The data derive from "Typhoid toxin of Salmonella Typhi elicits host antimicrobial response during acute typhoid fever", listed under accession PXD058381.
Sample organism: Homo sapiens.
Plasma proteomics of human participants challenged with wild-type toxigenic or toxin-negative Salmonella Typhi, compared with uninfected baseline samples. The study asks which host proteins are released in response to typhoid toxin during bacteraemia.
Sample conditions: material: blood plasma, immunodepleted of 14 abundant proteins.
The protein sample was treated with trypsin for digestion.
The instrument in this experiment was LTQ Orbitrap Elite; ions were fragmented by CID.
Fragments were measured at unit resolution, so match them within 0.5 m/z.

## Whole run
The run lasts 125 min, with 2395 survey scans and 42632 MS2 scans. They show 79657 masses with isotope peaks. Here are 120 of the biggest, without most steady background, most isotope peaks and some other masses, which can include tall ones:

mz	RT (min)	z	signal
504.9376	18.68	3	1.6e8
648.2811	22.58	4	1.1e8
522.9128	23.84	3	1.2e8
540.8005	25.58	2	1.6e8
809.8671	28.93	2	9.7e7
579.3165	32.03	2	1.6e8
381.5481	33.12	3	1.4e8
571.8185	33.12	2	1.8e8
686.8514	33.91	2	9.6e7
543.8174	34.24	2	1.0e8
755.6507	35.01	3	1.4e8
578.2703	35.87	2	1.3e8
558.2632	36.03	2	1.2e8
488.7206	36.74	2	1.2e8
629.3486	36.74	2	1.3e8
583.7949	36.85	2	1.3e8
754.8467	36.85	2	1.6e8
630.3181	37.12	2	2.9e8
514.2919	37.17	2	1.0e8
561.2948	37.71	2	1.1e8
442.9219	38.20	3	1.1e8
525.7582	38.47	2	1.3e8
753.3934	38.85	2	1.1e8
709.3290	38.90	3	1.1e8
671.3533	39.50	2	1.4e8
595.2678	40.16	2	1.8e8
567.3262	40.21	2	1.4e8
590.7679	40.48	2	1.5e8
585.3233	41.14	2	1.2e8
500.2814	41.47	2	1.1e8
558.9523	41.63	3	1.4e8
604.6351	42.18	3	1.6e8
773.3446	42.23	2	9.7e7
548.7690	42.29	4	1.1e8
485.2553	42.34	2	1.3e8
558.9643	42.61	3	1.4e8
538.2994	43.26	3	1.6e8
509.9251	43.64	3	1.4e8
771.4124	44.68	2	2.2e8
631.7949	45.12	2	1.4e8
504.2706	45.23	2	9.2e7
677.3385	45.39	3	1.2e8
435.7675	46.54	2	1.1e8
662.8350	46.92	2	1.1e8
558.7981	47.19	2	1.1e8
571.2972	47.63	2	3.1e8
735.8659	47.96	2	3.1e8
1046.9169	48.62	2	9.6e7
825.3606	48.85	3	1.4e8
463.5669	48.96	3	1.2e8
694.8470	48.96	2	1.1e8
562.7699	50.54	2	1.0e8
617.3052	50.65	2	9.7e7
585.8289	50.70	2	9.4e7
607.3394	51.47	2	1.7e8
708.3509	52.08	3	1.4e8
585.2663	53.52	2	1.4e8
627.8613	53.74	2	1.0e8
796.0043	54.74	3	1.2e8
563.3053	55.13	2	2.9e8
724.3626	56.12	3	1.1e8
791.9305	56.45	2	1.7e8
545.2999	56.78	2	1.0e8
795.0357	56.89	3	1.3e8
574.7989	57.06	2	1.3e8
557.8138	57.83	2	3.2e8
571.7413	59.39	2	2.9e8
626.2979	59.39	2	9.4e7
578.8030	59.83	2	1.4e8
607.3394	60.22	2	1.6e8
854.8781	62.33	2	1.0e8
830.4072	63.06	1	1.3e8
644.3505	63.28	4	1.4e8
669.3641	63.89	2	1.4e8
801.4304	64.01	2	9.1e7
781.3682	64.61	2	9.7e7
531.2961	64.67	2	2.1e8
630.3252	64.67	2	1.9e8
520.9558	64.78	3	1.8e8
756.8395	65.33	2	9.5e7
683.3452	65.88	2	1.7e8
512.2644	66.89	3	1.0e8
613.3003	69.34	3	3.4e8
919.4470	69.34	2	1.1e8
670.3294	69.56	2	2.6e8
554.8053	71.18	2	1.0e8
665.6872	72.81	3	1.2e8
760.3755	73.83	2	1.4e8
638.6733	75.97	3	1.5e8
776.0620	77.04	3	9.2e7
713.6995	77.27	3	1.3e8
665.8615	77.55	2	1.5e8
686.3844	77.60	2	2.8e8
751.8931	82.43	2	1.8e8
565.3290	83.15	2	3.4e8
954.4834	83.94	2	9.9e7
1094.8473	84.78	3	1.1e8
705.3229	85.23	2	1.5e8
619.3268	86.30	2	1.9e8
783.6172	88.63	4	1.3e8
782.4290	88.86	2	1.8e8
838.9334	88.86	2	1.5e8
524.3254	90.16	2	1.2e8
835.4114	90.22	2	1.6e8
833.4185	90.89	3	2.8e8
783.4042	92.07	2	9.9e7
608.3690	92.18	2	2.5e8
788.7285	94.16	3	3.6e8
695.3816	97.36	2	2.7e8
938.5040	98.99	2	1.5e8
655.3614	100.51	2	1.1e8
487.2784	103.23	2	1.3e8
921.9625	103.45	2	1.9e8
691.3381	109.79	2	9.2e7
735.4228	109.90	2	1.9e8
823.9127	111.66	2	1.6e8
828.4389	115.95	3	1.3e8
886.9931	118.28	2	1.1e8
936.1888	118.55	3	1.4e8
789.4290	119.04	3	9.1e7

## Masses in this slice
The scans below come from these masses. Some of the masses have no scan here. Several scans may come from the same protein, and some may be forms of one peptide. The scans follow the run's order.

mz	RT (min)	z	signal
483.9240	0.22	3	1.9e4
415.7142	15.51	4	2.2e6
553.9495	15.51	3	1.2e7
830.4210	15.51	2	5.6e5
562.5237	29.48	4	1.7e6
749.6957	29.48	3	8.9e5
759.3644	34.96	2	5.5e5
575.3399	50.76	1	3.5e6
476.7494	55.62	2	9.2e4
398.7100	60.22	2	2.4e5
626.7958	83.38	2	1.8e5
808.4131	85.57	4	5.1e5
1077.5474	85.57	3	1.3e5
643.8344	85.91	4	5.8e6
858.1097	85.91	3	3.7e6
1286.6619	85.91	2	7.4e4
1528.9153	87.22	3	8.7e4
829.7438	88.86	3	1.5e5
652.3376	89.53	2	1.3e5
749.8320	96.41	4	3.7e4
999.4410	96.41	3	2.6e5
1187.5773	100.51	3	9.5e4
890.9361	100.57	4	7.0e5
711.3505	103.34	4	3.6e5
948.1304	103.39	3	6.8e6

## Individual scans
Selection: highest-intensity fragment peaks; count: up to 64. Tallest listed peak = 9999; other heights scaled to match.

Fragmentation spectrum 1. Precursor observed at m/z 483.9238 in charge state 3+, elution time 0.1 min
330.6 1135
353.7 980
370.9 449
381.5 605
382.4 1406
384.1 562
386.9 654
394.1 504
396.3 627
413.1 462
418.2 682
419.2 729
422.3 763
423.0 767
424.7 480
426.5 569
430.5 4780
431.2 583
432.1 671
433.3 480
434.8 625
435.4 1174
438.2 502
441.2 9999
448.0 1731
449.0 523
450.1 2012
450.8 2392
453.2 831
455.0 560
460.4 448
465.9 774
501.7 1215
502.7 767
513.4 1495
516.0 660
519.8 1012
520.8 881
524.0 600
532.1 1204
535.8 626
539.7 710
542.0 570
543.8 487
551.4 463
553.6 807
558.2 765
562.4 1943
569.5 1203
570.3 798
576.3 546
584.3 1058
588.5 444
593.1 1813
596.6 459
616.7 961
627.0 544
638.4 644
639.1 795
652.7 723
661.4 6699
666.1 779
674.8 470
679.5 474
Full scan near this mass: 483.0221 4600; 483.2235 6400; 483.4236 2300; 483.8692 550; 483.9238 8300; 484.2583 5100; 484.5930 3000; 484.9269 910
Candidate sequences:
1. KHNLGHGHKHER	0.99
Marked peaks:
330.6 1135 <none>
353.7 980 <y5++>
370.9 449 <none>
381.5 605 <none>
382.4 1406 <y6++>
384.1 562 <none>
386.9 654 <none>
394.1 504 <none>
396.3 627 <none>
413.1 462 <none>
418.2 682 <none>
419.2 729 <none>
422.3 763 <none>
423.0 767 <none>
424.7 480 <none>
426.5 569 <none>
430.5 4780 <none>
431.2 583 <none>
432.1 671 <none>
433.3 480 <none>
434.8 625 <none>
435.4 1174 <none>
438.2 502 <none>
441.2 9999 <y3>
448.0 1731 <none>
449.0 523 <none>
450.1 2012 <none>
450.8 2392 <y7++>
453.2 831 <none>
455.0 560 <none>
460.4 448 <none>
465.9 774 <none>
501.7 1215 <none>
502.7 767 <none>
513.4 1495 <none>
516.0 660 <none>
519.8 1012 <none>
520.8 881 <none>
524.0 600 <none>
532.1 1204 <none>
535.8 626 <none>
539.7 710 <none>
542.0 570 <none>
543.8 487 <none>
551.4 463 <none>
553.6 807 <none>
558.2 765 <none>
562.4 1943 <none>
569.5 1203 <none>
570.3 798 <none>
576.3 546 <none>
584.3 1058 <none>
588.5 444 <none>
593.1 1813 <y10++>
596.6 459 <none>
616.7 961 <none>
627.0 544 <none>
638.4 644 <none>
639.1 795 <none>
652.7 723 <none>
661.4 6699 <y11++>
666.1 779 <none>
674.8 470 <none>
679.5 474 <none>

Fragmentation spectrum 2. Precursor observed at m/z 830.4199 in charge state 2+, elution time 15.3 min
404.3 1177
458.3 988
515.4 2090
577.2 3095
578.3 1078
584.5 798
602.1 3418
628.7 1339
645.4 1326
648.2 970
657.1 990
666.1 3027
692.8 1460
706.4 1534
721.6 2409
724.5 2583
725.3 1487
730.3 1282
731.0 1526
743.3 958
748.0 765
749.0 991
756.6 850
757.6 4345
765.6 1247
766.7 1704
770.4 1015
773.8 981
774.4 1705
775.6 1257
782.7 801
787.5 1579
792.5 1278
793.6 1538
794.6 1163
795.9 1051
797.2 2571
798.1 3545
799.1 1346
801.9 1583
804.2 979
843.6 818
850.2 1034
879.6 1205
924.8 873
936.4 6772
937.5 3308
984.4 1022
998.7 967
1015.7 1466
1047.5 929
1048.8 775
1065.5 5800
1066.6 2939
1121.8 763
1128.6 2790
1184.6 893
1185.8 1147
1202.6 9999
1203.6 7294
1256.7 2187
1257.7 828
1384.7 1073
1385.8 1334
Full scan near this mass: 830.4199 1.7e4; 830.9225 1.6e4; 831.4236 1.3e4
Candidate sequences:
1. LSEKHEGSFIQGAEK	0.99
Marked peaks:
404.3 1177 <y4>
458.3 988 <b4>
515.4 2090 <none>
577.2 3095 <b5-H2O>
578.3 1078 <none>
584.5 798 <none>
602.1 3418 <y11++>
628.7 1339 <none>
645.4 1326 <y6>
648.2 970 <none>
657.1 990 <none>
666.1 3027 <y12++>
692.8 1460 <none>
706.4 1534 <b6-H2O>
721.6 2409 <none>
724.5 2583 <b6>
725.3 1487 <b6 isotope>
730.3 1282 <none>
731.0 1526 <none>
743.3 958 <none>
748.0 765 <none>
749.0 991 <none>
756.6 850 <none>
757.6 4345 <b14++>
765.6 1247 <none>
766.7 1704 <none>
770.4 1015 <none>
773.8 981 <none>
774.4 1705 <none>
775.6 1257 <none>
782.7 801 <none>
787.5 1579 <none>
792.5 1278 <y7>
793.6 1538 <none>
794.6 1163 <none>
795.9 1051 <none>
797.2 2571 <none>
798.1 3545 <none>
799.1 1346 <none>
801.9 1583 <none>
804.2 979 <none>
843.6 818 <none>
850.2 1034 <none>
879.6 1205 <y8>
924.8 873 <none>
936.4 6772 <y9>
937.5 3308 <y9 isotope>
984.4 1022 <none>
998.7 967 <none>
1015.7 1466 <none>
1047.5 929 <y10-H2O>
1048.8 775 <none>
1065.5 5800 <y10>
1066.6 2939 <y10 isotope>
1121.8 763 <none>
1128.6 2790 <b10>
1184.6 893 <y11-H2O>
1185.8 1147 <none>
1202.6 9999 <y11>
1203.6 7294 <y11 isotope>
1256.7 2187 <b11>
1257.7 828 <b11 isotope>
1384.7 1073 <b13>
1385.8 1334 <none>

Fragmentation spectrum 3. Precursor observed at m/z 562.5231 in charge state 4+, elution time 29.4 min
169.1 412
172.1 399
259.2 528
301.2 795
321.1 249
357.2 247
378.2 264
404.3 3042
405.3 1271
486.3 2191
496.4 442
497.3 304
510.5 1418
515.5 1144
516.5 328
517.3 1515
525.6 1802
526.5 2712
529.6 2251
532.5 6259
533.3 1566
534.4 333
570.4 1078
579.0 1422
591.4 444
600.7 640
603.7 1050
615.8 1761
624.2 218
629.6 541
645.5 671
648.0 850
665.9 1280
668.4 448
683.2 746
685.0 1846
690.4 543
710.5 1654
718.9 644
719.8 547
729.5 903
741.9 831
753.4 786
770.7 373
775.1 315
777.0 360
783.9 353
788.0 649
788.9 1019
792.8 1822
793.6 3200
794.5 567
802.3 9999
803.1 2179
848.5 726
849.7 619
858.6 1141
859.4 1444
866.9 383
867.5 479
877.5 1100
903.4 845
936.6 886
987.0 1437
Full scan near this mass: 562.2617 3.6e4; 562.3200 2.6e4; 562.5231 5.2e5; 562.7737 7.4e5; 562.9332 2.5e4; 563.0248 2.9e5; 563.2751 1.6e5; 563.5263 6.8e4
Against scan 2, the neutral mass is about 587.24 Da heavier. Shared peaks include that scan's y4, y6, y9 and y12++.
Candidate sequences:
1. C[Pyro-carbamidomethyl]TTNKLSEKHEGSFIQGAEK	0.65
2. anything else	0.35
Marked peaks:
169.1 412 <none>
172.1 399 <none>
259.2 528 <none>
301.2 795 <none>
321.1 249 <none>
357.2 247 <none>
378.2 264 <none>
404.3 3042 <y4>
405.3 1271 <none>
486.3 2191 <b13+++>
496.4 442 <none>
497.3 304 <none>
510.5 1418 <none>
515.5 1144 <none>
516.5 328 <none>
517.3 1515 <none>
525.6 1802 <none>
526.5 2712 <none>
529.6 2251 <none>
532.5 6259 <y5>
533.3 1566 <none>
534.4 333 <none>
570.4 1078 <b5-H2O>
579.0 1422 <none>
591.4 444 <none>
600.7 640 <none>
603.7 1050 <none>
615.8 1761 <none>
624.2 218 <none>
629.6 541 <none>
645.5 671 <y6>
648.0 850 <none>
665.9 1280 <y12++>
668.4 448 <none>
683.2 746 <none>
685.0 1846 <b12++>
690.4 543 <none>
710.5 1654 <none>
718.9 644 <none>
719.8 547 <none>
729.5 903 <none>
741.9 831 <none>
753.4 786 <none>
770.7 373 <none>
775.1 315 <none>
777.0 360 <none>
783.9 353 <none>
788.0 649 <none>
788.9 1019 <none>
792.8 1822 <none>
793.6 3200 <none>
794.5 567 <none>
802.3 9999 <b14++>
803.1 2179 <none>
848.5 726 <none>
849.7 619 <none>
858.6 1141 <b15++>
859.4 1444 <none>
866.9 383 <none>
867.5 479 <none>
877.5 1100 <none>
903.4 845 <none>
936.6 886 <y9>
987.0 1437 <none>

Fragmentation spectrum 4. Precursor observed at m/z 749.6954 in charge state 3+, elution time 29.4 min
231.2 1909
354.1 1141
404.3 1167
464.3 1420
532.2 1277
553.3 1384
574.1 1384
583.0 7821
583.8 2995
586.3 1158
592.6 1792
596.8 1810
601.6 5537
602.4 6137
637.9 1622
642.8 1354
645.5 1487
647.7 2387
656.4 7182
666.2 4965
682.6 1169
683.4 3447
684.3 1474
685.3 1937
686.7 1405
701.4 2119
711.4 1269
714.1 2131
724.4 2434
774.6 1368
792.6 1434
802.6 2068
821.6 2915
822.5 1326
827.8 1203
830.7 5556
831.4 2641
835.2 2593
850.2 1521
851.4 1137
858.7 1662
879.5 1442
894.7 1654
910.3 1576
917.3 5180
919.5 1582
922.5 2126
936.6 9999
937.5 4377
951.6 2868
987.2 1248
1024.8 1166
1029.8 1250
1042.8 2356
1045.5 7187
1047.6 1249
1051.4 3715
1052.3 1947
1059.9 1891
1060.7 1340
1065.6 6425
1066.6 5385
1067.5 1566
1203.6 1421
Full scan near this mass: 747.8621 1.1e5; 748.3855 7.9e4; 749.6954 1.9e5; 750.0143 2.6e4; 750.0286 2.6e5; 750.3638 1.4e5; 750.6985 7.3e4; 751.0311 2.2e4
Compared with scan 2, this peptide measures about 587.24 Da heavier. Shared peaks include that scan's y4, y6, y7, y8, y9, y10, y11++ and y12++. Moved by the same mass, divided by the ion's charge: scan 2's b4 to 1045.5 (b9 here), b14++ to 1051.4 (b19++ here).
Candidate sequences:
1. C[Pyro-carbamidomethyl]TTNKLSEKHEGSFIQGAEK	0.85
2. anything else	0.15
Marked peaks:
231.2 1909 <none>
354.1 1141 <none>
404.3 1167 <y4>
464.3 1420 <none>
532.2 1277 <y5>
553.3 1384 <none>
574.1 1384 <none>
583.0 7821 <b10-H2O++>
583.8 2995 <none>
586.3 1158 <none>
592.6 1792 <none>
596.8 1810 <none>
601.6 5537 <y11++>
602.4 6137 <none>
637.9 1622 <none>
642.8 1354 <none>
645.5 1487 <y6>
647.7 2387 <none>
656.4 7182 <b11++>
666.2 4965 <y12++>
682.6 1169 <none>
683.4 3447 <b6-H2O>
684.3 1474 <none>
685.3 1937 <none>
686.7 1405 <none>
701.4 2119 <b6>
711.4 1269 <none>
714.1 2131 <none>
724.4 2434 <none>
774.6 1368 <none>
792.6 1434 <y7>
802.6 2068 <none>
821.6 2915 <y15-H2O++>
822.5 1326 <none>
827.8 1203 <none>
830.7 5556 <y15++>
831.4 2641 <none>
835.2 2593 <none>
850.2 1521 <none>
851.4 1137 <none>
858.7 1662 <b15++>
879.5 1442 <y8>
894.7 1654 <y16++>
910.3 1576 <none>
917.3 5180 <none>
919.5 1582 <y9-NH3>
922.5 2126 <b16++>
936.6 9999 <y9>
937.5 4377 <y9 isotope>
951.6 2868 <none>
987.2 1248 <none>
1024.8 1166 <none>
1029.8 1250 <none>
1042.8 2356 <none>
1045.5 7187 <b9>
1047.6 1249 <y10-H2O>
1051.4 3715 <b19++>
1052.3 1947 <none>
1059.9 1891 <none>
1060.7 1340 <none>
1065.6 6425 <y10>
1066.6 5385 <y10 isotope>
1067.5 1566 <none>
1203.6 1421 <none>

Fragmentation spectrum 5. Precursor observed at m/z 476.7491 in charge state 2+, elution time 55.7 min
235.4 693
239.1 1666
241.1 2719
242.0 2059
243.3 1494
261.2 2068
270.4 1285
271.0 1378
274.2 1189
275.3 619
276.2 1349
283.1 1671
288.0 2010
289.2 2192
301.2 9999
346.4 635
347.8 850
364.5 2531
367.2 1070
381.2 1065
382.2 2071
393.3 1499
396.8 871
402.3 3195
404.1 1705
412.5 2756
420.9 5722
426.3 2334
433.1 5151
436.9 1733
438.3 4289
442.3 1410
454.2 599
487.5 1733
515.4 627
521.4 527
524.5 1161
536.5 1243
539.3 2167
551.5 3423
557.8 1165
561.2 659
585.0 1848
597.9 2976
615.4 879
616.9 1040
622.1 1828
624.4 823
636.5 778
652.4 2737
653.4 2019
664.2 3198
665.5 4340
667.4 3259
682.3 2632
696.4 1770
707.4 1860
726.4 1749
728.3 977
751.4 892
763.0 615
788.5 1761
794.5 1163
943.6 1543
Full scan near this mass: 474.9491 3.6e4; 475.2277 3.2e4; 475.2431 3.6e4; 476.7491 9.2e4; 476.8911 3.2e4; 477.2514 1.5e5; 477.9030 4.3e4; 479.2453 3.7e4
Candidate sequences:
1. [Formyl]-MEILHPGK	0.85
2. anything else	0.15
Marked peaks:
235.4 693 <none>
239.1 1666 <none>
241.1 2719 <none>
242.0 2059 <none>
243.3 1494 <none>
261.2 2068 <a2>
270.4 1285 <none>
271.0 1378 <b2-H2O>
274.2 1189 <none>
275.3 619 <none>
276.2 1349 <y5++>
283.1 1671 <none>
288.0 2010 <none>
289.2 2192 <b2>
301.2 9999 <y3>
346.4 635 <none>
347.8 850 <none>
364.5 2531 <none>
367.2 1070 <none>
381.2 1065 <none>
382.2 2071 <none>
393.3 1499 <none>
396.8 871 <none>
402.3 3195 <b3>
404.1 1705 <none>
412.5 2756 <none>
420.9 5722 <none>
426.3 2334 <none>
433.1 5151 <none>
436.9 1733 <none>
438.3 4289 <y4>
442.3 1410 <none>
454.2 599 <none>
487.5 1733 <none>
515.4 627 <b4>
521.4 527 <none>
524.5 1161 <none>
536.5 1243 <none>
539.3 2167 <none>
551.5 3423 <y5>
557.8 1165 <none>
561.2 659 <none>
585.0 1848 <none>
597.9 2976 <none>
615.4 879 <none>
616.9 1040 <none>
622.1 1828 <none>
624.4 823 <none>
636.5 778 <none>
652.4 2737 <b5>
653.4 2019 <none>
664.2 3198 <y6>
665.5 4340 <none>
667.4 3259 <none>
682.3 2632 <none>
696.4 1770 <none>
707.4 1860 <none>
726.4 1749 <none>
728.3 977 <none>
751.4 892 <none>
763.0 615 <none>
788.5 1761 <b7-H2O>
794.5 1163 <none>
943.6 1543 <none>

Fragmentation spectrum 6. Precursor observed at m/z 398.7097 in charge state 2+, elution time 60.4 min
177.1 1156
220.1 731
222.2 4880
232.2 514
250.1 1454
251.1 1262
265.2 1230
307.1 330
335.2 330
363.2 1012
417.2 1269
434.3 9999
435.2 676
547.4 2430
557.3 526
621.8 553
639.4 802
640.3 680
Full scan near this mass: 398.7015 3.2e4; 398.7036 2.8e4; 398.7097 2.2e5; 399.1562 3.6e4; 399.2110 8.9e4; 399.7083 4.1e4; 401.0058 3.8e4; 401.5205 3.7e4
Candidate sequences:
1. QPHASTR	0.70
2. anything else	0.30
Marked peaks:
177.1 1156 <none>
220.1 731 <none>
222.2 4880 <none>
232.2 514 <none>
250.1 1454 <none>
251.1 1262 <none>
265.2 1230 <none>
307.1 330 <none>
335.2 330 <a3>
363.2 1012 <y3 or b3>
417.2 1269 <b4-NH3 or y4-NH3>
434.3 9999 <y4>
435.2 676 <y4 isotope>
547.4 2430 <none>
557.3 526 <none>
621.8 553 <none>
639.4 802 <none>
640.3 680 <none>

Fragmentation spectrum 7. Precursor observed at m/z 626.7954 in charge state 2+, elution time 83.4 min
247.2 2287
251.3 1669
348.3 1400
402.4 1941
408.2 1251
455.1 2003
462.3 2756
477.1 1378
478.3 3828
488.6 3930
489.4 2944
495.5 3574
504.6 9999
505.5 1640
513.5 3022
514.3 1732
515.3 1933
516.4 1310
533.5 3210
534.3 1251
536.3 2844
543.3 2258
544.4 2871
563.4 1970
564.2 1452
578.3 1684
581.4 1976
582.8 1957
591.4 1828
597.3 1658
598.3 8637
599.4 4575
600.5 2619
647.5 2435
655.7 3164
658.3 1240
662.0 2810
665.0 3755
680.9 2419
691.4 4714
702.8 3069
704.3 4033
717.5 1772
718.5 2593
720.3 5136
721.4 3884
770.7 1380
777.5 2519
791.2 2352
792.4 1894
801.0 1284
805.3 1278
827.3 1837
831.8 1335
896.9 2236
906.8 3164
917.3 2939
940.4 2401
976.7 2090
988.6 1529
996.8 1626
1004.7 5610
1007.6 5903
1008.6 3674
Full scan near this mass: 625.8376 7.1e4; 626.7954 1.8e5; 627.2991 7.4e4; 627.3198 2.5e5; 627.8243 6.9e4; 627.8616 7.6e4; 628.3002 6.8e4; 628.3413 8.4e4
Candidate sequences:
1. [Formyl]-SEYGAALAWEK	0.70
2. S[Formyl]EYGAALAWEK	0.15
3. anything else	0.15
Same sequence; the site is what is uncertain.
Marked peaks for the leading candidate:
247.2 2287 <none>
251.3 1669 <none>
348.3 1400 <none>
402.4 1941 <none>
408.2 1251 <b3>
455.1 2003 <none>
462.3 2756 <y3>
477.1 1378 <none>
478.3 3828 <none>
488.6 3930 <none>
489.4 2944 <none>
495.5 3574 <none>
504.6 9999 <none>
505.5 1640 <none>
513.5 3022 <none>
514.3 1732 <none>
515.3 1933 <y4-H2O>
516.4 1310 <none>
533.5 3210 <none>
534.3 1251 <none>
536.3 2844 <b5>
543.3 2258 <none>
544.4 2871 <none>
563.4 1970 <none>
564.2 1452 <none>
578.3 1684 <none>
581.4 1976 <none>
582.8 1957 <none>
591.4 1828 <none>
597.3 1658 <none>
598.3 8637 <none>
599.4 4575 <none>
600.5 2619 <none>
647.5 2435 <none>
655.7 3164 <none>
658.3 1240 <none>
662.0 2810 <none>
665.0 3755 <none>
680.9 2419 <none>
691.4 4714 <none>
702.8 3069 <none>
704.3 4033 <none>
717.5 1772 <y6>
718.5 2593 <none>
720.3 5136 <b7>
721.4 3884 <none>
770.7 1380 <none>
777.5 2519 <none>
791.2 2352 <none>
792.4 1894 <none>
801.0 1284 <none>
805.3 1278 <none>
827.3 1837 <none>
831.8 1335 <none>
896.9 2236 <none>
906.8 3164 <none>
917.3 2939 <none>
940.4 2401 <none>
976.7 2090 <none>
988.6 1529 <none>
996.8 1626 <none>
1004.7 5610 <none>
1007.6 5903 <none>
1008.6 3674 <y9>

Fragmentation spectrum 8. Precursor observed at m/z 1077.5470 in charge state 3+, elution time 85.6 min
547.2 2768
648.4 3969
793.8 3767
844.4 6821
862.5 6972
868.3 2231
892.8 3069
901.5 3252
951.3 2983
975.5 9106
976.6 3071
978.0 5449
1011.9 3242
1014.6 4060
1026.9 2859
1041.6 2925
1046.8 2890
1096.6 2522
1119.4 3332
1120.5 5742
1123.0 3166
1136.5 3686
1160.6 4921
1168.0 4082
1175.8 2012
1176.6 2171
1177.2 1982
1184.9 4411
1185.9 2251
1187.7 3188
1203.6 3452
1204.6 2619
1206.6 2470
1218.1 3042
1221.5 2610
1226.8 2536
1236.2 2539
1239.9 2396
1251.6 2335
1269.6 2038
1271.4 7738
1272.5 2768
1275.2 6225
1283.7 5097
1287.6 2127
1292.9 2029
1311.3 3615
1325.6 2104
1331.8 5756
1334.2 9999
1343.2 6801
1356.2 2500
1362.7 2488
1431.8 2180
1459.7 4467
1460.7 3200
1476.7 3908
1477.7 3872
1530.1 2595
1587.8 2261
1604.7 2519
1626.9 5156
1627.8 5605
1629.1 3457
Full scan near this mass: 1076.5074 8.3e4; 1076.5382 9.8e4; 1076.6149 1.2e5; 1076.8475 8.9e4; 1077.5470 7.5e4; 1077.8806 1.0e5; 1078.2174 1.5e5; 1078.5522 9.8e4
Candidate sequences:
1. QGDVEC[Carbamidomethyl]QRTEC[Carbamidomethyl]IKPVVQEVLTITPFQR	0.90
Marked peaks:
547.2 2768 <y4>
648.4 3969 <y5>
793.8 3767 <none>
844.4 6821 <none>
862.5 6972 <y7>
868.3 2231 <none>
892.8 3069 <none>
901.5 3252 <none>
951.3 2983 <none>
975.5 9106 <y8>
976.6 3071 <y8 isotope>
978.0 5449 <none>
1011.9 3242 <none>
1014.6 4060 <y17++ or b17++>
1026.9 2859 <none>
1041.6 2925 <none>
1046.8 2890 <none>
1096.6 2522 <none>
1119.4 3332 <none>
1120.5 5742 <none>
1123.0 3166 <none>
1136.5 3686 <none>
1160.6 4921 <none>
1168.0 4082 <none>
1175.8 2012 <none>
1176.6 2171 <none>
1177.2 1982 <none>
1184.9 4411 <none>
1185.9 2251 <none>
1187.7 3188 <none>
1203.6 3452 <y10 or b10>
1204.6 2619 <none>
1206.6 2470 <none>
1218.1 3042 <none>
1221.5 2610 <none>
1226.8 2536 <b21-H2O++>
1236.2 2539 <none>
1239.9 2396 <none>
1251.6 2335 <none>
1269.6 2038 <none>
1271.4 7738 <none>
1272.5 2768 <none>
1275.2 6225 <none>
1283.7 5097 <none>
1287.6 2127 <none>
1292.9 2029 <none>
1311.3 3615 <none>
1325.6 2104 <none>
1331.8 5756 <y11>
1334.2 9999 <none>
1343.2 6801 <none>
1356.2 2500 <none>
1362.7 2488 <none>
1431.8 2180 <none>
1459.7 4467 <none>
1460.7 3200 <none>
1476.7 3908 <b12>
1477.7 3872 <b12 isotope>
1530.1 2595 <none>
1587.8 2261 <none>
1604.7 2519 <b13>
1626.9 5156 <y14>
1627.8 5605 <y14 isotope>
1629.1 3457 <none>

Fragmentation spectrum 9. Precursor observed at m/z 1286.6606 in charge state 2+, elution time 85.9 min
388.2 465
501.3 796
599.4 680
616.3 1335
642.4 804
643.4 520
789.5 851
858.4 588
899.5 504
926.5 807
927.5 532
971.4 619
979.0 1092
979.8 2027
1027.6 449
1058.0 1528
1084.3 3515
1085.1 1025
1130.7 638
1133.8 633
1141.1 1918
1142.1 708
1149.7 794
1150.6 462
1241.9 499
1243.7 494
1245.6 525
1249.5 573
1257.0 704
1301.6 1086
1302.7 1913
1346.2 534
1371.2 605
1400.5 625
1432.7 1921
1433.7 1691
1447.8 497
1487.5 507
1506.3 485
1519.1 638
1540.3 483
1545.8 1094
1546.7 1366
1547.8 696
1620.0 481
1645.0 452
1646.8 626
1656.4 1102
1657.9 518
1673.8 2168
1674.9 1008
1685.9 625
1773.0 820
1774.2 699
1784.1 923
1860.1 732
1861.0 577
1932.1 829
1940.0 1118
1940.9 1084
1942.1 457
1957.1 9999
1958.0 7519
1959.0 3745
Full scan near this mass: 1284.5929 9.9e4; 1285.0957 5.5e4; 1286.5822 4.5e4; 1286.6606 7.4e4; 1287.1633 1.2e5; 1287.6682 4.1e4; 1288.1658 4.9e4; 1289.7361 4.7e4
Candidate sequences:
1. KYNPIPSVQLMGNGFHFLAGEPR	0.99
Marked peaks:
388.2 465 <b3-H2O>
501.3 796 <none>
599.4 680 <b5-NH3>
616.3 1335 <b5>
642.4 804 <y6>
643.4 520 <none>
789.5 851 <y7>
858.4 588 <none>
899.5 504 <b8>
926.5 807 <y8>
927.5 532 <y8 isotope>
971.4 619 <none>
979.0 1092 <y18++>
979.8 2027 <none>
1027.6 449 <b9>
1058.0 1528 <b19++>
1084.3 3515 <y20++>
1085.1 1025 <none>
1130.7 638 <y10>
1133.8 633 <none>
1141.1 1918 <y21++>
1142.1 708 <none>
1149.7 794 <none>
1150.6 462 <none>
1241.9 499 <none>
1243.7 494 <a11>
1245.6 525 <none>
1249.5 573 <none>
1257.0 704 <none>
1301.6 1086 <y12>
1302.7 1913 <none>
1346.2 534 <none>
1371.2 605 <none>
1400.5 625 <none>
1432.7 1921 <y13>
1433.7 1691 <y13 isotope>
1447.8 497 <none>
1487.5 507 <none>
1506.3 485 <none>
1519.1 638 <none>
1540.3 483 <none>
1545.8 1094 <y14>
1546.7 1366 <none>
1547.8 696 <none>
1620.0 481 <none>
1645.0 452 <none>
1646.8 626 <b15>
1656.4 1102 <none>
1657.9 518 <none>
1673.8 2168 <y15>
1674.9 1008 <y15 isotope>
1685.9 625 <none>
1773.0 820 <y16>
1774.2 699 <y16 isotope>
1784.1 923 <b16>
1860.1 732 <y17>
1861.0 577 <y17 isotope>
1932.1 829 <none>
1940.0 1118 <y18-NH3>
1940.9 1084 <y18-NH3 isotope>
1942.1 457 <none>
1957.1 9999 <y18>
1958.0 7519 <y18 isotope>
1959.0 3745 <none>

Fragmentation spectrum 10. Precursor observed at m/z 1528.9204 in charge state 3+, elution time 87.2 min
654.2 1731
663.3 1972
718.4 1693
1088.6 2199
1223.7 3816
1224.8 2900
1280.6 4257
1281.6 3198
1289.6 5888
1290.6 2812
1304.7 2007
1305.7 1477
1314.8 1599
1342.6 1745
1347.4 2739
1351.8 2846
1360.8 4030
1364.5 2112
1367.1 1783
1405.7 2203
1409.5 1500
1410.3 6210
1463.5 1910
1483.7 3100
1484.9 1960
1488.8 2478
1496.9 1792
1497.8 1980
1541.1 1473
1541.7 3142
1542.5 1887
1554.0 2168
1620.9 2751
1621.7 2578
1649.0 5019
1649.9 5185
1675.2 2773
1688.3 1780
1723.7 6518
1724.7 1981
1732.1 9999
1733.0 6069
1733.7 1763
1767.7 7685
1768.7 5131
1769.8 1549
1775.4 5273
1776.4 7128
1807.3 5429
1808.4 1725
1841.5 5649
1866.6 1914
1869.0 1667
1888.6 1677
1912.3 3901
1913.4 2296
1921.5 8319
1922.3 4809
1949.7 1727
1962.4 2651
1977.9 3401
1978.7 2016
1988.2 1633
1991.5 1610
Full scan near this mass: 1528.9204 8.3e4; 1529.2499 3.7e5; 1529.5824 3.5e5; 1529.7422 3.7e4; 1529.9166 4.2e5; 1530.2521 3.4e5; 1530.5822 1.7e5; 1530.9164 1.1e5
Candidate sequences:
1. Q[Ammonia-loss]SGSEC[Carbamidomethyl]IC[Carbamidomethyl]MSPEEDC[Carbamidomethyl]SHHSEDLC[Carbamidomethyl]VFDTDSNDYFTSPAC[Carbamidomethyl]K	0.30
2. anything else	0.70
Marked peaks:
654.2 1731 <none>
663.3 1972 <y6>
718.4 1693 <none>
1088.6 2199 <y9>
1223.7 3816 <b21++>
1224.8 2900 <none>
1280.6 4257 <none>
1281.6 3198 <none>
1289.6 5888 <y11>
1290.6 2812 <y11 isotope>
1304.7 2007 <y22++>
1305.7 1477 <none>
1314.8 1599 <none>
1342.6 1745 <none>
1347.4 2739 <none>
1351.8 2846 <none>
1360.8 4030 <none>
1364.5 2112 <none>
1367.1 1783 <none>
1405.7 2203 <none>
1409.5 1500 <b24++>
1410.3 6210 <none>
1463.5 1910 <none>
1483.7 3100 <none>
1484.9 1960 <none>
1488.8 2478 <none>
1496.9 1792 <y25++>
1497.8 1980 <none>
1541.1 1473 <none>
1541.7 3142 <none>
1542.5 1887 <none>
1554.0 2168 <y26++>
1620.9 2751 <y14>
1621.7 2578 <y14 isotope>
1649.0 5019 <b28++>
1649.9 5185 <none>
1675.2 2773 <none>
1688.3 1780 <none>
1723.7 6518 <none>
1724.7 1981 <none>
1732.1 9999 <y29++>
1733.0 6069 <none>
1733.7 1763 <none>
1767.7 7685 <y15>
1768.7 5131 <y15 isotope>
1769.8 1549 <none>
1775.4 5273 <y30++>
1776.4 7128 <none>
1807.3 5429 <none>
1808.4 1725 <none>
1841.5 5649 <none>
1866.6 1914 <y16>
1869.0 1667 <none>
1888.6 1677 <b32++>
1912.3 3901 <none>
1913.4 2296 <none>
1921.5 8319 <none>
1922.3 4809 <none>
1949.7 1727 <a17>
1962.4 2651 <none>
1977.9 3401 <none>
1978.7 2016 <none>
1988.2 1633 <none>
1991.5 1610 <none>

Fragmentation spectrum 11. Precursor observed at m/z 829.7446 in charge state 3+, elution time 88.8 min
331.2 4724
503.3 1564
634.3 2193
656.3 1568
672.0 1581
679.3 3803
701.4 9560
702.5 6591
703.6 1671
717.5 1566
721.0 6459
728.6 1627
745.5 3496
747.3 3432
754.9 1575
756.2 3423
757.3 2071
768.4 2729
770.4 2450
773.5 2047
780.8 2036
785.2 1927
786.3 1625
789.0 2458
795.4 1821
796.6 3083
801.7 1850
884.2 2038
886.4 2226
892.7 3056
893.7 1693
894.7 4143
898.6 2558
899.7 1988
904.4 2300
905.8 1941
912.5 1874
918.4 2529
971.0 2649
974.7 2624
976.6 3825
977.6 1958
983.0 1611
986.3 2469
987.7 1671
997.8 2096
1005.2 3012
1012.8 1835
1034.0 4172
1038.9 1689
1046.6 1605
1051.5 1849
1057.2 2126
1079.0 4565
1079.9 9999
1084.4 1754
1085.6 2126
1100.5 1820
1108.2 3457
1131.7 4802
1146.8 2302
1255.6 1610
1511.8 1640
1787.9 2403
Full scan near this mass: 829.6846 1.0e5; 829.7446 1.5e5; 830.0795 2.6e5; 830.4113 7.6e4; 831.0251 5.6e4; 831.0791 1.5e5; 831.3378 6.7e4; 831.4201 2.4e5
Candidate sequences:
1. PSQFGGQPC[Carbamidomethyl]TAPLVAFQPC[Carbamidomethyl]IPSK	0.90
Marked peaks:
331.2 4724 <y3>
503.3 1564 <none>
634.3 2193 <none>
656.3 1568 <none>
672.0 1581 <none>
679.3 3803 <y12++>
701.4 9560 <y6>
702.5 6591 <none>
703.6 1671 <none>
717.5 1566 <none>
721.0 6459 <b14++>
728.6 1627 <none>
745.5 3496 <none>
747.3 3432 <none>
754.9 1575 <none>
756.2 3423 <b15++ or y14-H2O++>
757.3 2071 <none>
768.4 2729 <none>
770.4 2450 <none>
773.5 2047 <none>
780.8 2036 <none>
785.2 1927 <none>
786.3 1625 <none>
789.0 2458 <none>
795.4 1821 <none>
796.6 3083 <none>
801.7 1850 <none>
884.2 2038 <none>
886.4 2226 <none>
892.7 3056 <none>
893.7 1693 <none>
894.7 4143 <none>
898.6 2558 <none>
899.7 1988 <none>
904.4 2300 <none>
905.8 1941 <none>
912.5 1874 <none>
918.4 2529 <none>
971.0 2649 <none>
974.7 2624 <none>
976.6 3825 <y8>
977.6 1958 <y8 isotope>
983.0 1611 <none>
986.3 2469 <y18++>
987.7 1671 <none>
997.8 2096 <none>
1005.2 3012 <none>
1012.8 1835 <none>
1034.0 4172 <none>
1038.9 1689 <none>
1046.6 1605 <none>
1051.5 1849 <none>
1057.2 2126 <none>
1079.0 4565 <b20++>
1079.9 9999 <none>
1084.4 1754 <none>
1085.6 2126 <none>
1100.5 1820 <none>
1108.2 3457 <none>
1131.7 4802 <b11>
1146.8 2302 <y10>
1255.6 1610 <none>
1511.8 1640 <b15>
1787.9 2403 <none>

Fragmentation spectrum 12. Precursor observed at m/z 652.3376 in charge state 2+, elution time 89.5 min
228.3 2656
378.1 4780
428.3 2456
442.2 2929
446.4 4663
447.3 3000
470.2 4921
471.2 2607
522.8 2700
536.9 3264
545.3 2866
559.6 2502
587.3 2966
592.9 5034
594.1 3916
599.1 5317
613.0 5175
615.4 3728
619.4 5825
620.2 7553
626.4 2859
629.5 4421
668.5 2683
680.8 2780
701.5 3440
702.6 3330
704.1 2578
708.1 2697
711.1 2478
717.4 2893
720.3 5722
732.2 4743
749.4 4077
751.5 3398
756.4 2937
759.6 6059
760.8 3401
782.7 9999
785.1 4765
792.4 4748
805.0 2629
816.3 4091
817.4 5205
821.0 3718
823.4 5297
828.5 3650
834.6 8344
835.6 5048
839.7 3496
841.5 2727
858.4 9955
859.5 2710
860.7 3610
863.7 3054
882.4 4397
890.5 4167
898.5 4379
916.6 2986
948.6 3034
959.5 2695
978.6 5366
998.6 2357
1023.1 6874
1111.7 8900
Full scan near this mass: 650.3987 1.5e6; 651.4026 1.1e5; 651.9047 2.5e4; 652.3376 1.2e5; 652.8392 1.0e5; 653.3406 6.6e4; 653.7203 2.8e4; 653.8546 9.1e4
Candidate sequences:
1. [Formyl]-TLNIC[Carbamidomethyl]EVGTIR	0.40
2. anything else	0.60
Marked peaks:
228.3 2656 <none>
378.1 4780 <none>
428.3 2456 <y4-H2O>
442.2 2929 <a4>
446.4 4663 <y4>
447.3 3000 <none>
470.2 4921 <b4>
471.2 2607 <none>
522.8 2700 <none>
536.9 3264 <none>
545.3 2866 <y5>
559.6 2502 <none>
587.3 2966 <none>
592.9 5034 <none>
594.1 3916 <none>
599.1 5317 <none>
613.0 5175 <none>
615.4 3728 <none>
619.4 5825 <none>
620.2 7553 <none>
626.4 2859 <none>
629.5 4421 <none>
668.5 2683 <none>
680.8 2780 <none>
701.5 3440 <none>
702.6 3330 <none>
704.1 2578 <none>
708.1 2697 <none>
711.1 2478 <none>
717.4 2893 <none>
720.3 5722 <none>
732.2 4743 <none>
749.4 4077 <none>
751.5 3398 <none>
756.4 2937 <none>
759.6 6059 <none>
760.8 3401 <none>
782.7 9999 <none>
785.1 4765 <none>
792.4 4748 <none>
805.0 2629 <none>
816.3 4091 <none>
817.4 5205 <none>
821.0 3718 <none>
823.4 5297 <none>
828.5 3650 <none>
834.6 8344 <y7>
835.6 5048 <y7 isotope>
839.7 3496 <none>
841.5 2727 <b7-NH3>
858.4 9955 <b7>
859.5 2710 <b7 isotope>
860.7 3610 <none>
863.7 3054 <none>
882.4 4397 <none>
890.5 4167 <none>
898.5 4379 <none>
916.6 2986 <none>
948.6 3034 <none>
959.5 2695 <none>
978.6 5366 <none>
998.6 2357 <b9-H2O>
1023.1 6874 <none>
1111.7 8900 <none>

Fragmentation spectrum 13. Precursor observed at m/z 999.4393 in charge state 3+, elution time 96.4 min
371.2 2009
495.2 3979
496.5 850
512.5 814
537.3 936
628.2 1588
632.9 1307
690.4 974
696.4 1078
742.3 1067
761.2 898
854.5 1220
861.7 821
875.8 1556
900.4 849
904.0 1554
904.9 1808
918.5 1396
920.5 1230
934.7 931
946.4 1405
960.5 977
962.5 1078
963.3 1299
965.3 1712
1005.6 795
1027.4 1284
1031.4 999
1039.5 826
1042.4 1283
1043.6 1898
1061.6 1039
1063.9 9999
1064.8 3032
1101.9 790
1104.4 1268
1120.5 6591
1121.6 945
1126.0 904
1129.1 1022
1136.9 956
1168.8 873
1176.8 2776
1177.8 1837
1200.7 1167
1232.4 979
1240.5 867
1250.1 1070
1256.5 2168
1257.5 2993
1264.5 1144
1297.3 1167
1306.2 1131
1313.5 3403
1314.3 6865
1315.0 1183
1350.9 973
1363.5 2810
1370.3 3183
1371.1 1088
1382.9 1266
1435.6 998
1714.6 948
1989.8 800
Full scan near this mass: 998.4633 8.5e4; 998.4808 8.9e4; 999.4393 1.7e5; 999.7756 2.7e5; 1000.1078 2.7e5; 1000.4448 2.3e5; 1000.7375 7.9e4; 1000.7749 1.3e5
Candidate sequences:
1. C[Carbamidomethyl]PINC[Carbamidomethyl]LLGDFGPWSDC[Carbamidomethyl]DPC[Carbamidomethyl]IEKQSK	0.99
Marked peaks:
371.2 2009 <b3>
495.2 3979 <y8++>
496.5 850 <none>
512.5 814 <none>
537.3 936 <none>
628.2 1588 <b5-NH3>
632.9 1307 <y10++>
690.4 974 <y11++ or y17+++>
696.4 1078 <none>
742.3 1067 <none>
761.2 898 <none>
854.5 1220 <none>
861.7 821 <none>
875.8 1556 <y14++>
900.4 849 <a8>
904.0 1554 <y15++>
904.9 1808 <none>
918.5 1396 <none>
920.5 1230 <none>
934.7 931 <none>
946.4 1405 <y24+++>
960.5 977 <none>
962.5 1078 <none>
963.3 1299 <none>
965.3 1712 <none>
1005.6 795 <none>
1027.4 1284 <none>
1031.4 999 <none>
1039.5 826 <none>
1042.4 1283 <none>
1043.6 1898 <b9>
1061.6 1039 <none>
1063.9 9999 <y18++>
1064.8 3032 <none>
1101.9 790 <none>
1104.4 1268 <y9>
1120.5 6591 <y19++>
1121.6 945 <none>
1126.0 904 <none>
1129.1 1022 <none>
1136.9 956 <none>
1168.8 873 <none>
1176.8 2776 <y20++>
1177.8 1837 <none>
1200.7 1167 <none>
1232.4 979 <none>
1240.5 867 <none>
1250.1 1070 <none>
1256.5 2168 <y21++>
1257.5 2993 <none>
1264.5 1144 <y10>
1297.3 1167 <none>
1306.2 1131 <none>
1313.5 3403 <y22++>
1314.3 6865 <none>
1315.0 1183 <none>
1350.9 973 <none>
1363.5 2810 <none>
1370.3 3183 <y23++>
1371.1 1088 <none>
1382.9 1266 <none>
1435.6 998 <none>
1714.6 948 <none>
1989.8 800 <b17-H2O>

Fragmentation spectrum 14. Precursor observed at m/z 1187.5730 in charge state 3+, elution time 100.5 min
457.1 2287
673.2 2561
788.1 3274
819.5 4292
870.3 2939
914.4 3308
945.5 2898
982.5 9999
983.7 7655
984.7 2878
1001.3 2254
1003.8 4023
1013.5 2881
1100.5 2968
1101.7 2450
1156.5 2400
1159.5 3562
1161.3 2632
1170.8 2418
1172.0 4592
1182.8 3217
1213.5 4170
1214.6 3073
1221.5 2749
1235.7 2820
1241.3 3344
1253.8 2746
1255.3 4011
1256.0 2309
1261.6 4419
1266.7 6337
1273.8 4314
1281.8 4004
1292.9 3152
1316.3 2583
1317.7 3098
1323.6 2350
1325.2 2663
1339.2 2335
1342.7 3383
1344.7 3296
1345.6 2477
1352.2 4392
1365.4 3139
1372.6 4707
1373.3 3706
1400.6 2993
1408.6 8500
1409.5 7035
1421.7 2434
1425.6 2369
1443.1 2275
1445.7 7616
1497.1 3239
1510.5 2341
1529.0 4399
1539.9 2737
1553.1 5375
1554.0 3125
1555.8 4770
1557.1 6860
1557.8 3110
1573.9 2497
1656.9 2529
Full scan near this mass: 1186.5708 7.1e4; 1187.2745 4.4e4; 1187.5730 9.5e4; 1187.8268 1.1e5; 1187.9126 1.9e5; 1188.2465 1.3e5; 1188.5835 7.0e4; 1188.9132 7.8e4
Candidate sequences:
1. TSNPYRVPANLENVGFEVQTAEDDLKTDFYK	0.99
Marked peaks:
457.1 2287 <y3>
673.2 2561 <y5>
788.1 3274 <none>
819.5 4292 <none>
870.3 2939 <none>
914.4 3308 <y7>
945.5 2898 <none>
982.5 9999 <none>
983.7 7655 <none>
984.7 2878 <none>
1001.3 2254 <none>
1003.8 4023 <y17++>
1013.5 2881 <none>
1100.5 2968 <b10>
1101.7 2450 <b10 isotope>
1156.5 2400 <none>
1159.5 3562 <none>
1161.3 2632 <none>
1170.8 2418 <none>
1172.0 4592 <none>
1182.8 3217 <none>
1213.5 4170 <b11>
1214.6 3073 <b11 isotope>
1221.5 2749 <none>
1235.7 2820 <none>
1241.3 3344 <none>
1253.8 2746 <none>
1255.3 4011 <none>
1256.0 2309 <none>
1261.6 4419 <none>
1266.7 6337 <b23++>
1273.8 4314 <y10>
1281.8 4004 <none>
1292.9 3152 <none>
1316.3 2583 <none>
1317.7 3098 <none>
1323.6 2350 <y23++>
1325.2 2663 <none>
1339.2 2335 <none>
1342.7 3383 <b12>
1344.7 3296 <y11>
1345.6 2477 <y11 isotope>
1352.2 4392 <none>
1365.4 3139 <none>
1372.6 4707 <y24++>
1373.3 3706 <none>
1400.6 2993 <none>
1408.6 8500 <none>
1409.5 7035 <none>
1421.7 2434 <y25++>
1425.6 2369 <none>
1443.1 2275 <none>
1445.7 7616 <y12>
1497.1 3239 <none>
1510.5 2341 <none>
1529.0 4399 <none>
1539.9 2737 <none>
1553.1 5375 <b28++>
1554.0 3125 <none>
1555.8 4770 <b14>
1557.1 6860 <none>
1557.8 3110 <none>
1573.9 2497 <y13>
1656.9 2529 <none>

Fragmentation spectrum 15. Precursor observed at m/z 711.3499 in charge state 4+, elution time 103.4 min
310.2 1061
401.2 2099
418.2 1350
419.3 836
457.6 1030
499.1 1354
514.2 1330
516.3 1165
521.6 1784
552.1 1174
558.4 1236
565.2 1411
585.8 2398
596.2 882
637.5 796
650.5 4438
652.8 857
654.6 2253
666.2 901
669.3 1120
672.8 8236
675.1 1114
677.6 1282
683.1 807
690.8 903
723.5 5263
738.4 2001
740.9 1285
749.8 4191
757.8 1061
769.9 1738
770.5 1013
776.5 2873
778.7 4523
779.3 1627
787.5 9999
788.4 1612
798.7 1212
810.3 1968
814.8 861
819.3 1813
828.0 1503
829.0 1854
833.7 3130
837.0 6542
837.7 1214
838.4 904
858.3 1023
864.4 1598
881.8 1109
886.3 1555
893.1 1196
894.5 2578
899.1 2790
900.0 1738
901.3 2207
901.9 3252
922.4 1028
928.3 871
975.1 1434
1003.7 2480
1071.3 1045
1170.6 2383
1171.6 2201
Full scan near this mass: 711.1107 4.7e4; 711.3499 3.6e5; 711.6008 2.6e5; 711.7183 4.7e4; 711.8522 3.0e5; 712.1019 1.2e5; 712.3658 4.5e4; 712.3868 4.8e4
Candidate sequences:
1. VPANLENVGFEVQTAEDDLKTDFYK	0.99
Marked peaks:
310.2 1061 <y2>
401.2 2099 <y6++>
418.2 1350 <none>
419.3 836 <none>
457.6 1030 <none>
499.1 1354 <none>
514.2 1330 <none>
516.3 1165 <none>
521.6 1784 <none>
552.1 1174 <none>
558.4 1236 <none>
565.2 1411 <none>
585.8 2398 <none>
596.2 882 <none>
637.5 796 <y10++>
650.5 4438 <y16+++>
652.8 857 <none>
654.6 2253 <none>
666.2 901 <none>
669.3 1120 <none>
672.8 8236 <y11++>
675.1 1114 <none>
677.6 1282 <none>
683.1 807 <none>
690.8 903 <none>
723.5 5263 <y12++>
738.4 2001 <b7>
740.9 1285 <none>
749.8 4191 <b14++>
757.8 1061 <none>
769.9 1738 <none>
770.5 1013 <none>
776.5 2873 <none>
778.7 4523 <none>
779.3 1627 <none>
787.5 9999 <y13++>
788.4 1612 <none>
798.7 1212 <none>
810.3 1968 <none>
814.8 861 <none>
819.3 1813 <none>
828.0 1503 <none>
829.0 1854 <none>
833.7 3130 <none>
837.0 6542 <y14++>
837.7 1214 <none>
838.4 904 <none>
858.3 1023 <none>
864.4 1598 <none>
881.8 1109 <none>
886.3 1555 <none>
893.1 1196 <none>
894.5 2578 <b9>
899.1 2790 <none>
900.0 1738 <none>
901.3 2207 <none>
901.9 3252 <none>
922.4 1028 <none>
928.3 871 <none>
975.1 1434 <y16++>
1003.7 2480 <y17++>
1071.3 1045 <none>
1170.6 2383 <b11>
1171.6 2201 <b11 isotope>

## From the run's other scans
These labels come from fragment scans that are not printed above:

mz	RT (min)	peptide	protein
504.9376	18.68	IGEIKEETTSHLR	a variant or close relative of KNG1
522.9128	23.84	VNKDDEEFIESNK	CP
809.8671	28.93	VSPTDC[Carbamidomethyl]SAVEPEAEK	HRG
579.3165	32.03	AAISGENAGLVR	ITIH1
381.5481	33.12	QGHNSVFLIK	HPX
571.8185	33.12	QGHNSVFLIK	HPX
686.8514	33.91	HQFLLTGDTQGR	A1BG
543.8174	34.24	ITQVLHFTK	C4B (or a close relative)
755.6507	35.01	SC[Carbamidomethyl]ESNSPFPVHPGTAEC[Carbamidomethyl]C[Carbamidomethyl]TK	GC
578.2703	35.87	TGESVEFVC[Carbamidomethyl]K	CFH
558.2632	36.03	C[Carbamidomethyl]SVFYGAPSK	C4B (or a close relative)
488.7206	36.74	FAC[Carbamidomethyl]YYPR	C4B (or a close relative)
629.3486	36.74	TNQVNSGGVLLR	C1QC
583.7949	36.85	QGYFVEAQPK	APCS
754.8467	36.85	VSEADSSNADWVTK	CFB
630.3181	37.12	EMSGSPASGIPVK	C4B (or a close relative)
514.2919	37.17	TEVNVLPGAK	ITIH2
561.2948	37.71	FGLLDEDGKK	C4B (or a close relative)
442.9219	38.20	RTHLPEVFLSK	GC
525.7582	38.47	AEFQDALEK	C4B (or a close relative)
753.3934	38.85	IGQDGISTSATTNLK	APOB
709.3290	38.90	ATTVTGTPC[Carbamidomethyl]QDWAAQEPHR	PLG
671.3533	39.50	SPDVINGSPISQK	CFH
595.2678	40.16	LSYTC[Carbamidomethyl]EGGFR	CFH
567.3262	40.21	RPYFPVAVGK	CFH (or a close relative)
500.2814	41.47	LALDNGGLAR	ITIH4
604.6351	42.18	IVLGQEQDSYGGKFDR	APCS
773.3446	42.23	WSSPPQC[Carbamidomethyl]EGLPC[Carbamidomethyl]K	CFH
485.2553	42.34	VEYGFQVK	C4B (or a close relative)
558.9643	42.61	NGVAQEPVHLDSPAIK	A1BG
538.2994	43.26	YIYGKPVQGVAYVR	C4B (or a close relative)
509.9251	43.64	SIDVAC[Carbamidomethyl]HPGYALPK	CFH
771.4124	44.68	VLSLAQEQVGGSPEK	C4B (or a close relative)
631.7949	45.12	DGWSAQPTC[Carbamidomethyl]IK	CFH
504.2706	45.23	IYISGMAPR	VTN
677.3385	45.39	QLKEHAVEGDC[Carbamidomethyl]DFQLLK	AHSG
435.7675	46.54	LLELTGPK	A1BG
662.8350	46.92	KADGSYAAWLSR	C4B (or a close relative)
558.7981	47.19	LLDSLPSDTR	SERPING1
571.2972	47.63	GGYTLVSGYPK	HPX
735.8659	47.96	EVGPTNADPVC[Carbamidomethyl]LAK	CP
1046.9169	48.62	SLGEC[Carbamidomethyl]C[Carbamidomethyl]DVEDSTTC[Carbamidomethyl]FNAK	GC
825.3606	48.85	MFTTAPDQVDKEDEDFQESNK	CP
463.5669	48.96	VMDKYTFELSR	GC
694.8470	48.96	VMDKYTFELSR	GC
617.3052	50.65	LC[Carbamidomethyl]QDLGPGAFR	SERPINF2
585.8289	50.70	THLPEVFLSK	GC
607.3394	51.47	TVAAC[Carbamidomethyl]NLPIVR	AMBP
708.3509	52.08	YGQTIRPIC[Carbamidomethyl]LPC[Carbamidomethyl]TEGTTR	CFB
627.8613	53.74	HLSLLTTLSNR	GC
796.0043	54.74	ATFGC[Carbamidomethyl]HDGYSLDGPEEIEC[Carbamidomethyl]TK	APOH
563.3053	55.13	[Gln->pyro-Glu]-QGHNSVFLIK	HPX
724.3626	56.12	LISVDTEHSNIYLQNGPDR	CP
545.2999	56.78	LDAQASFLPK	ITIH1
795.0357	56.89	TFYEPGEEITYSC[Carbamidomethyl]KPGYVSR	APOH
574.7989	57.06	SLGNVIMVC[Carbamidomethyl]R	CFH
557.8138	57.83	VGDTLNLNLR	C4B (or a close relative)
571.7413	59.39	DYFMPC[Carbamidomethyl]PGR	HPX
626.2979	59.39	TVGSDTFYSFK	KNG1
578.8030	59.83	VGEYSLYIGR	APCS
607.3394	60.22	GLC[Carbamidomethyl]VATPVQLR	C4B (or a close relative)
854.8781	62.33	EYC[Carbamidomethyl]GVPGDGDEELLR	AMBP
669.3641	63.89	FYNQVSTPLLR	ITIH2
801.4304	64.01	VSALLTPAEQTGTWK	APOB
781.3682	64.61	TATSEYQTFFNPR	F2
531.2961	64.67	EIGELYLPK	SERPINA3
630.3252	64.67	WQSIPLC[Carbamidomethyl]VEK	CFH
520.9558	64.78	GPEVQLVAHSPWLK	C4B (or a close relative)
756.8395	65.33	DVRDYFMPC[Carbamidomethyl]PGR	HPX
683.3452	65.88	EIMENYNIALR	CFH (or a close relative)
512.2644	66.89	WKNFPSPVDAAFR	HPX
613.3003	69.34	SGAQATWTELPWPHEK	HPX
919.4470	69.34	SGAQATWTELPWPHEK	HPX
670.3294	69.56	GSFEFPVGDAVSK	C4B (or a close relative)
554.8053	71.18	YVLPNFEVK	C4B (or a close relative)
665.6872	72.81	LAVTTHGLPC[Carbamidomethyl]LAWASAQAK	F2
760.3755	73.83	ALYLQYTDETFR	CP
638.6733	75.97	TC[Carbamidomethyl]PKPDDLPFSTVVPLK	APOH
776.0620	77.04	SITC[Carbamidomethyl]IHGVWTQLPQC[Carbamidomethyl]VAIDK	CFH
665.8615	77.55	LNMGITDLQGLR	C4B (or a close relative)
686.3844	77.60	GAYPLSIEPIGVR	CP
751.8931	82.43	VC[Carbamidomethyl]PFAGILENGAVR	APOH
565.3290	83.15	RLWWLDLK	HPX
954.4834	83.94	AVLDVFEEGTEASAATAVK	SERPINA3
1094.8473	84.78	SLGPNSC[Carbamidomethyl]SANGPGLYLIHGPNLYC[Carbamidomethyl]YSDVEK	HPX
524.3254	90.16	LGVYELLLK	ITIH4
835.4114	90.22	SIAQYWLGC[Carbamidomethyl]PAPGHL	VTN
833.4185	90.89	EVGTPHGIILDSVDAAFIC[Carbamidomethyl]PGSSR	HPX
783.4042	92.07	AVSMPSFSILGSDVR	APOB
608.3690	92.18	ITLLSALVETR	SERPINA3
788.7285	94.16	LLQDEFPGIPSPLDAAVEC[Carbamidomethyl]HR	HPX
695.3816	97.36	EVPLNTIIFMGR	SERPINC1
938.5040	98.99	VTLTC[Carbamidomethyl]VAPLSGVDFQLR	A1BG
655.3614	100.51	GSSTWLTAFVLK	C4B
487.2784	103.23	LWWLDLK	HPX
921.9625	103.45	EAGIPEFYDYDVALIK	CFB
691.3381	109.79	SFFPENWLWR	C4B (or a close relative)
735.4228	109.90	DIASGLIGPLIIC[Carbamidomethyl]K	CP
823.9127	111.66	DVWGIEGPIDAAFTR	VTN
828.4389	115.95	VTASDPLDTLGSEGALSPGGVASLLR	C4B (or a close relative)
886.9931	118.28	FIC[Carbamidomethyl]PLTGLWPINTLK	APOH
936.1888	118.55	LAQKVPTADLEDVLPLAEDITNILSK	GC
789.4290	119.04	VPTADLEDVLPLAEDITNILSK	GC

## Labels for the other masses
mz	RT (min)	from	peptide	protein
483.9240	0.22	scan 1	KHNLGHGHKHER	KNG1
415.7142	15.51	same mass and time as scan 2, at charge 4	LSEKHEGSFIQGAEK	C6
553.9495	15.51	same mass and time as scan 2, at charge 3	LSEKHEGSFIQGAEK	C6
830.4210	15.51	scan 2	LSEKHEGSFIQGAEK	C6
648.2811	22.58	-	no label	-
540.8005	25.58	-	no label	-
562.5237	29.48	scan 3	C[Pyro-carbamidomethyl]TTNKLSEKHEGSFIQGAEK (uncertain)	C6, if the peptide is right
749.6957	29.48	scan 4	C[Pyro-carbamidomethyl]TTNKLSEKHEGSFIQGAEK	C6
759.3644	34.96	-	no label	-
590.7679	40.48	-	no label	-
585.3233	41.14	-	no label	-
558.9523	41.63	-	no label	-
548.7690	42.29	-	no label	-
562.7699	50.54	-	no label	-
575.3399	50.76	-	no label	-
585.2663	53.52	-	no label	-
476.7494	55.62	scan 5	[Formyl]-MEILHPGK	C6
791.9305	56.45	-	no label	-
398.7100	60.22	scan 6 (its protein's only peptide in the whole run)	QPHASTR (uncertain)	SETD1B, if the peptide is right (rests on one peptide)
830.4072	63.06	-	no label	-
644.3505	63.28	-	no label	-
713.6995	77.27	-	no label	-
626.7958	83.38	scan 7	[Formyl]-SEYGAALAWEK (site uncertain)	C6
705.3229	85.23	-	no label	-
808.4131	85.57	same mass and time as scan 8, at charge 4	QGDVEC[Carbamidomethyl]QRTEC[Carbamidomethyl]IKPVVQEVLTITPFQR	C6
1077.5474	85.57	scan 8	QGDVEC[Carbamidomethyl]QRTEC[Carbamidomethyl]IKPVVQEVLTITPFQR	C6
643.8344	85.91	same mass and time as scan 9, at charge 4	KYNPIPSVQLMGNGFHFLAGEPR	C6
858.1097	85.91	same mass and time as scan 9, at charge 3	KYNPIPSVQLMGNGFHFLAGEPR	C6
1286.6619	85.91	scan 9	KYNPIPSVQLMGNGFHFLAGEPR	C6
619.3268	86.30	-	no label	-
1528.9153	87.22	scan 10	Q[Ammonia-loss]SGSEC[Carbamidomethyl]IC[Carbamidomethyl]MSPEEDC[Carbamidomethyl]SHHSEDLC[Carbamidomethyl]VFDTDSNDYFTSPAC[Carbamidomethyl]K (only a guess)	C6, if the peptide is right
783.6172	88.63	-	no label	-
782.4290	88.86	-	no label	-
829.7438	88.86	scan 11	PSQFGGQPC[Carbamidomethyl]TAPLVAFQPC[Carbamidomethyl]IPSK	C6
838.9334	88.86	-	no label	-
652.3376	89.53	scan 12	[Formyl]-TLNIC[Carbamidomethyl]EVGTIR (only a guess)	C6, if the peptide is right
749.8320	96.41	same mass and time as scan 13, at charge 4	C[Carbamidomethyl]PINC[Carbamidomethyl]LLGDFGPWSDC[Carbamidomethyl]DPC[Carbamidomethyl]IEKQSK	C6
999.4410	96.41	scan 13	C[Carbamidomethyl]PINC[Carbamidomethyl]LLGDFGPWSDC[Carbamidomethyl]DPC[Carbamidomethyl]IEKQSK	C6
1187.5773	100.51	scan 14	TSNPYRVPANLENVGFEVQTAEDDLKTDFYK	C6
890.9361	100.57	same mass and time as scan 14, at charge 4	TSNPYRVPANLENVGFEVQTAEDDLKTDFYK	C6
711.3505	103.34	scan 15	VPANLENVGFEVQTAEDDLKTDFYK	C6
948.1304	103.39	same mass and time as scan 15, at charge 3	VPANLENVGFEVQTAEDDLKTDFYK	C6

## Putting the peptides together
- Scans 2, 4, 5, 7, 8, 9, 11, 13, 14 and 15: 10 peptides of Complement component C6 (C6, P13671). These scans cover residues 78-102, 109-131, 183-205, 226-256, 420-439, 449-459, 694-720 and 924-931 of its 934 residues. Scans 3, 10 and 12 may belong here too.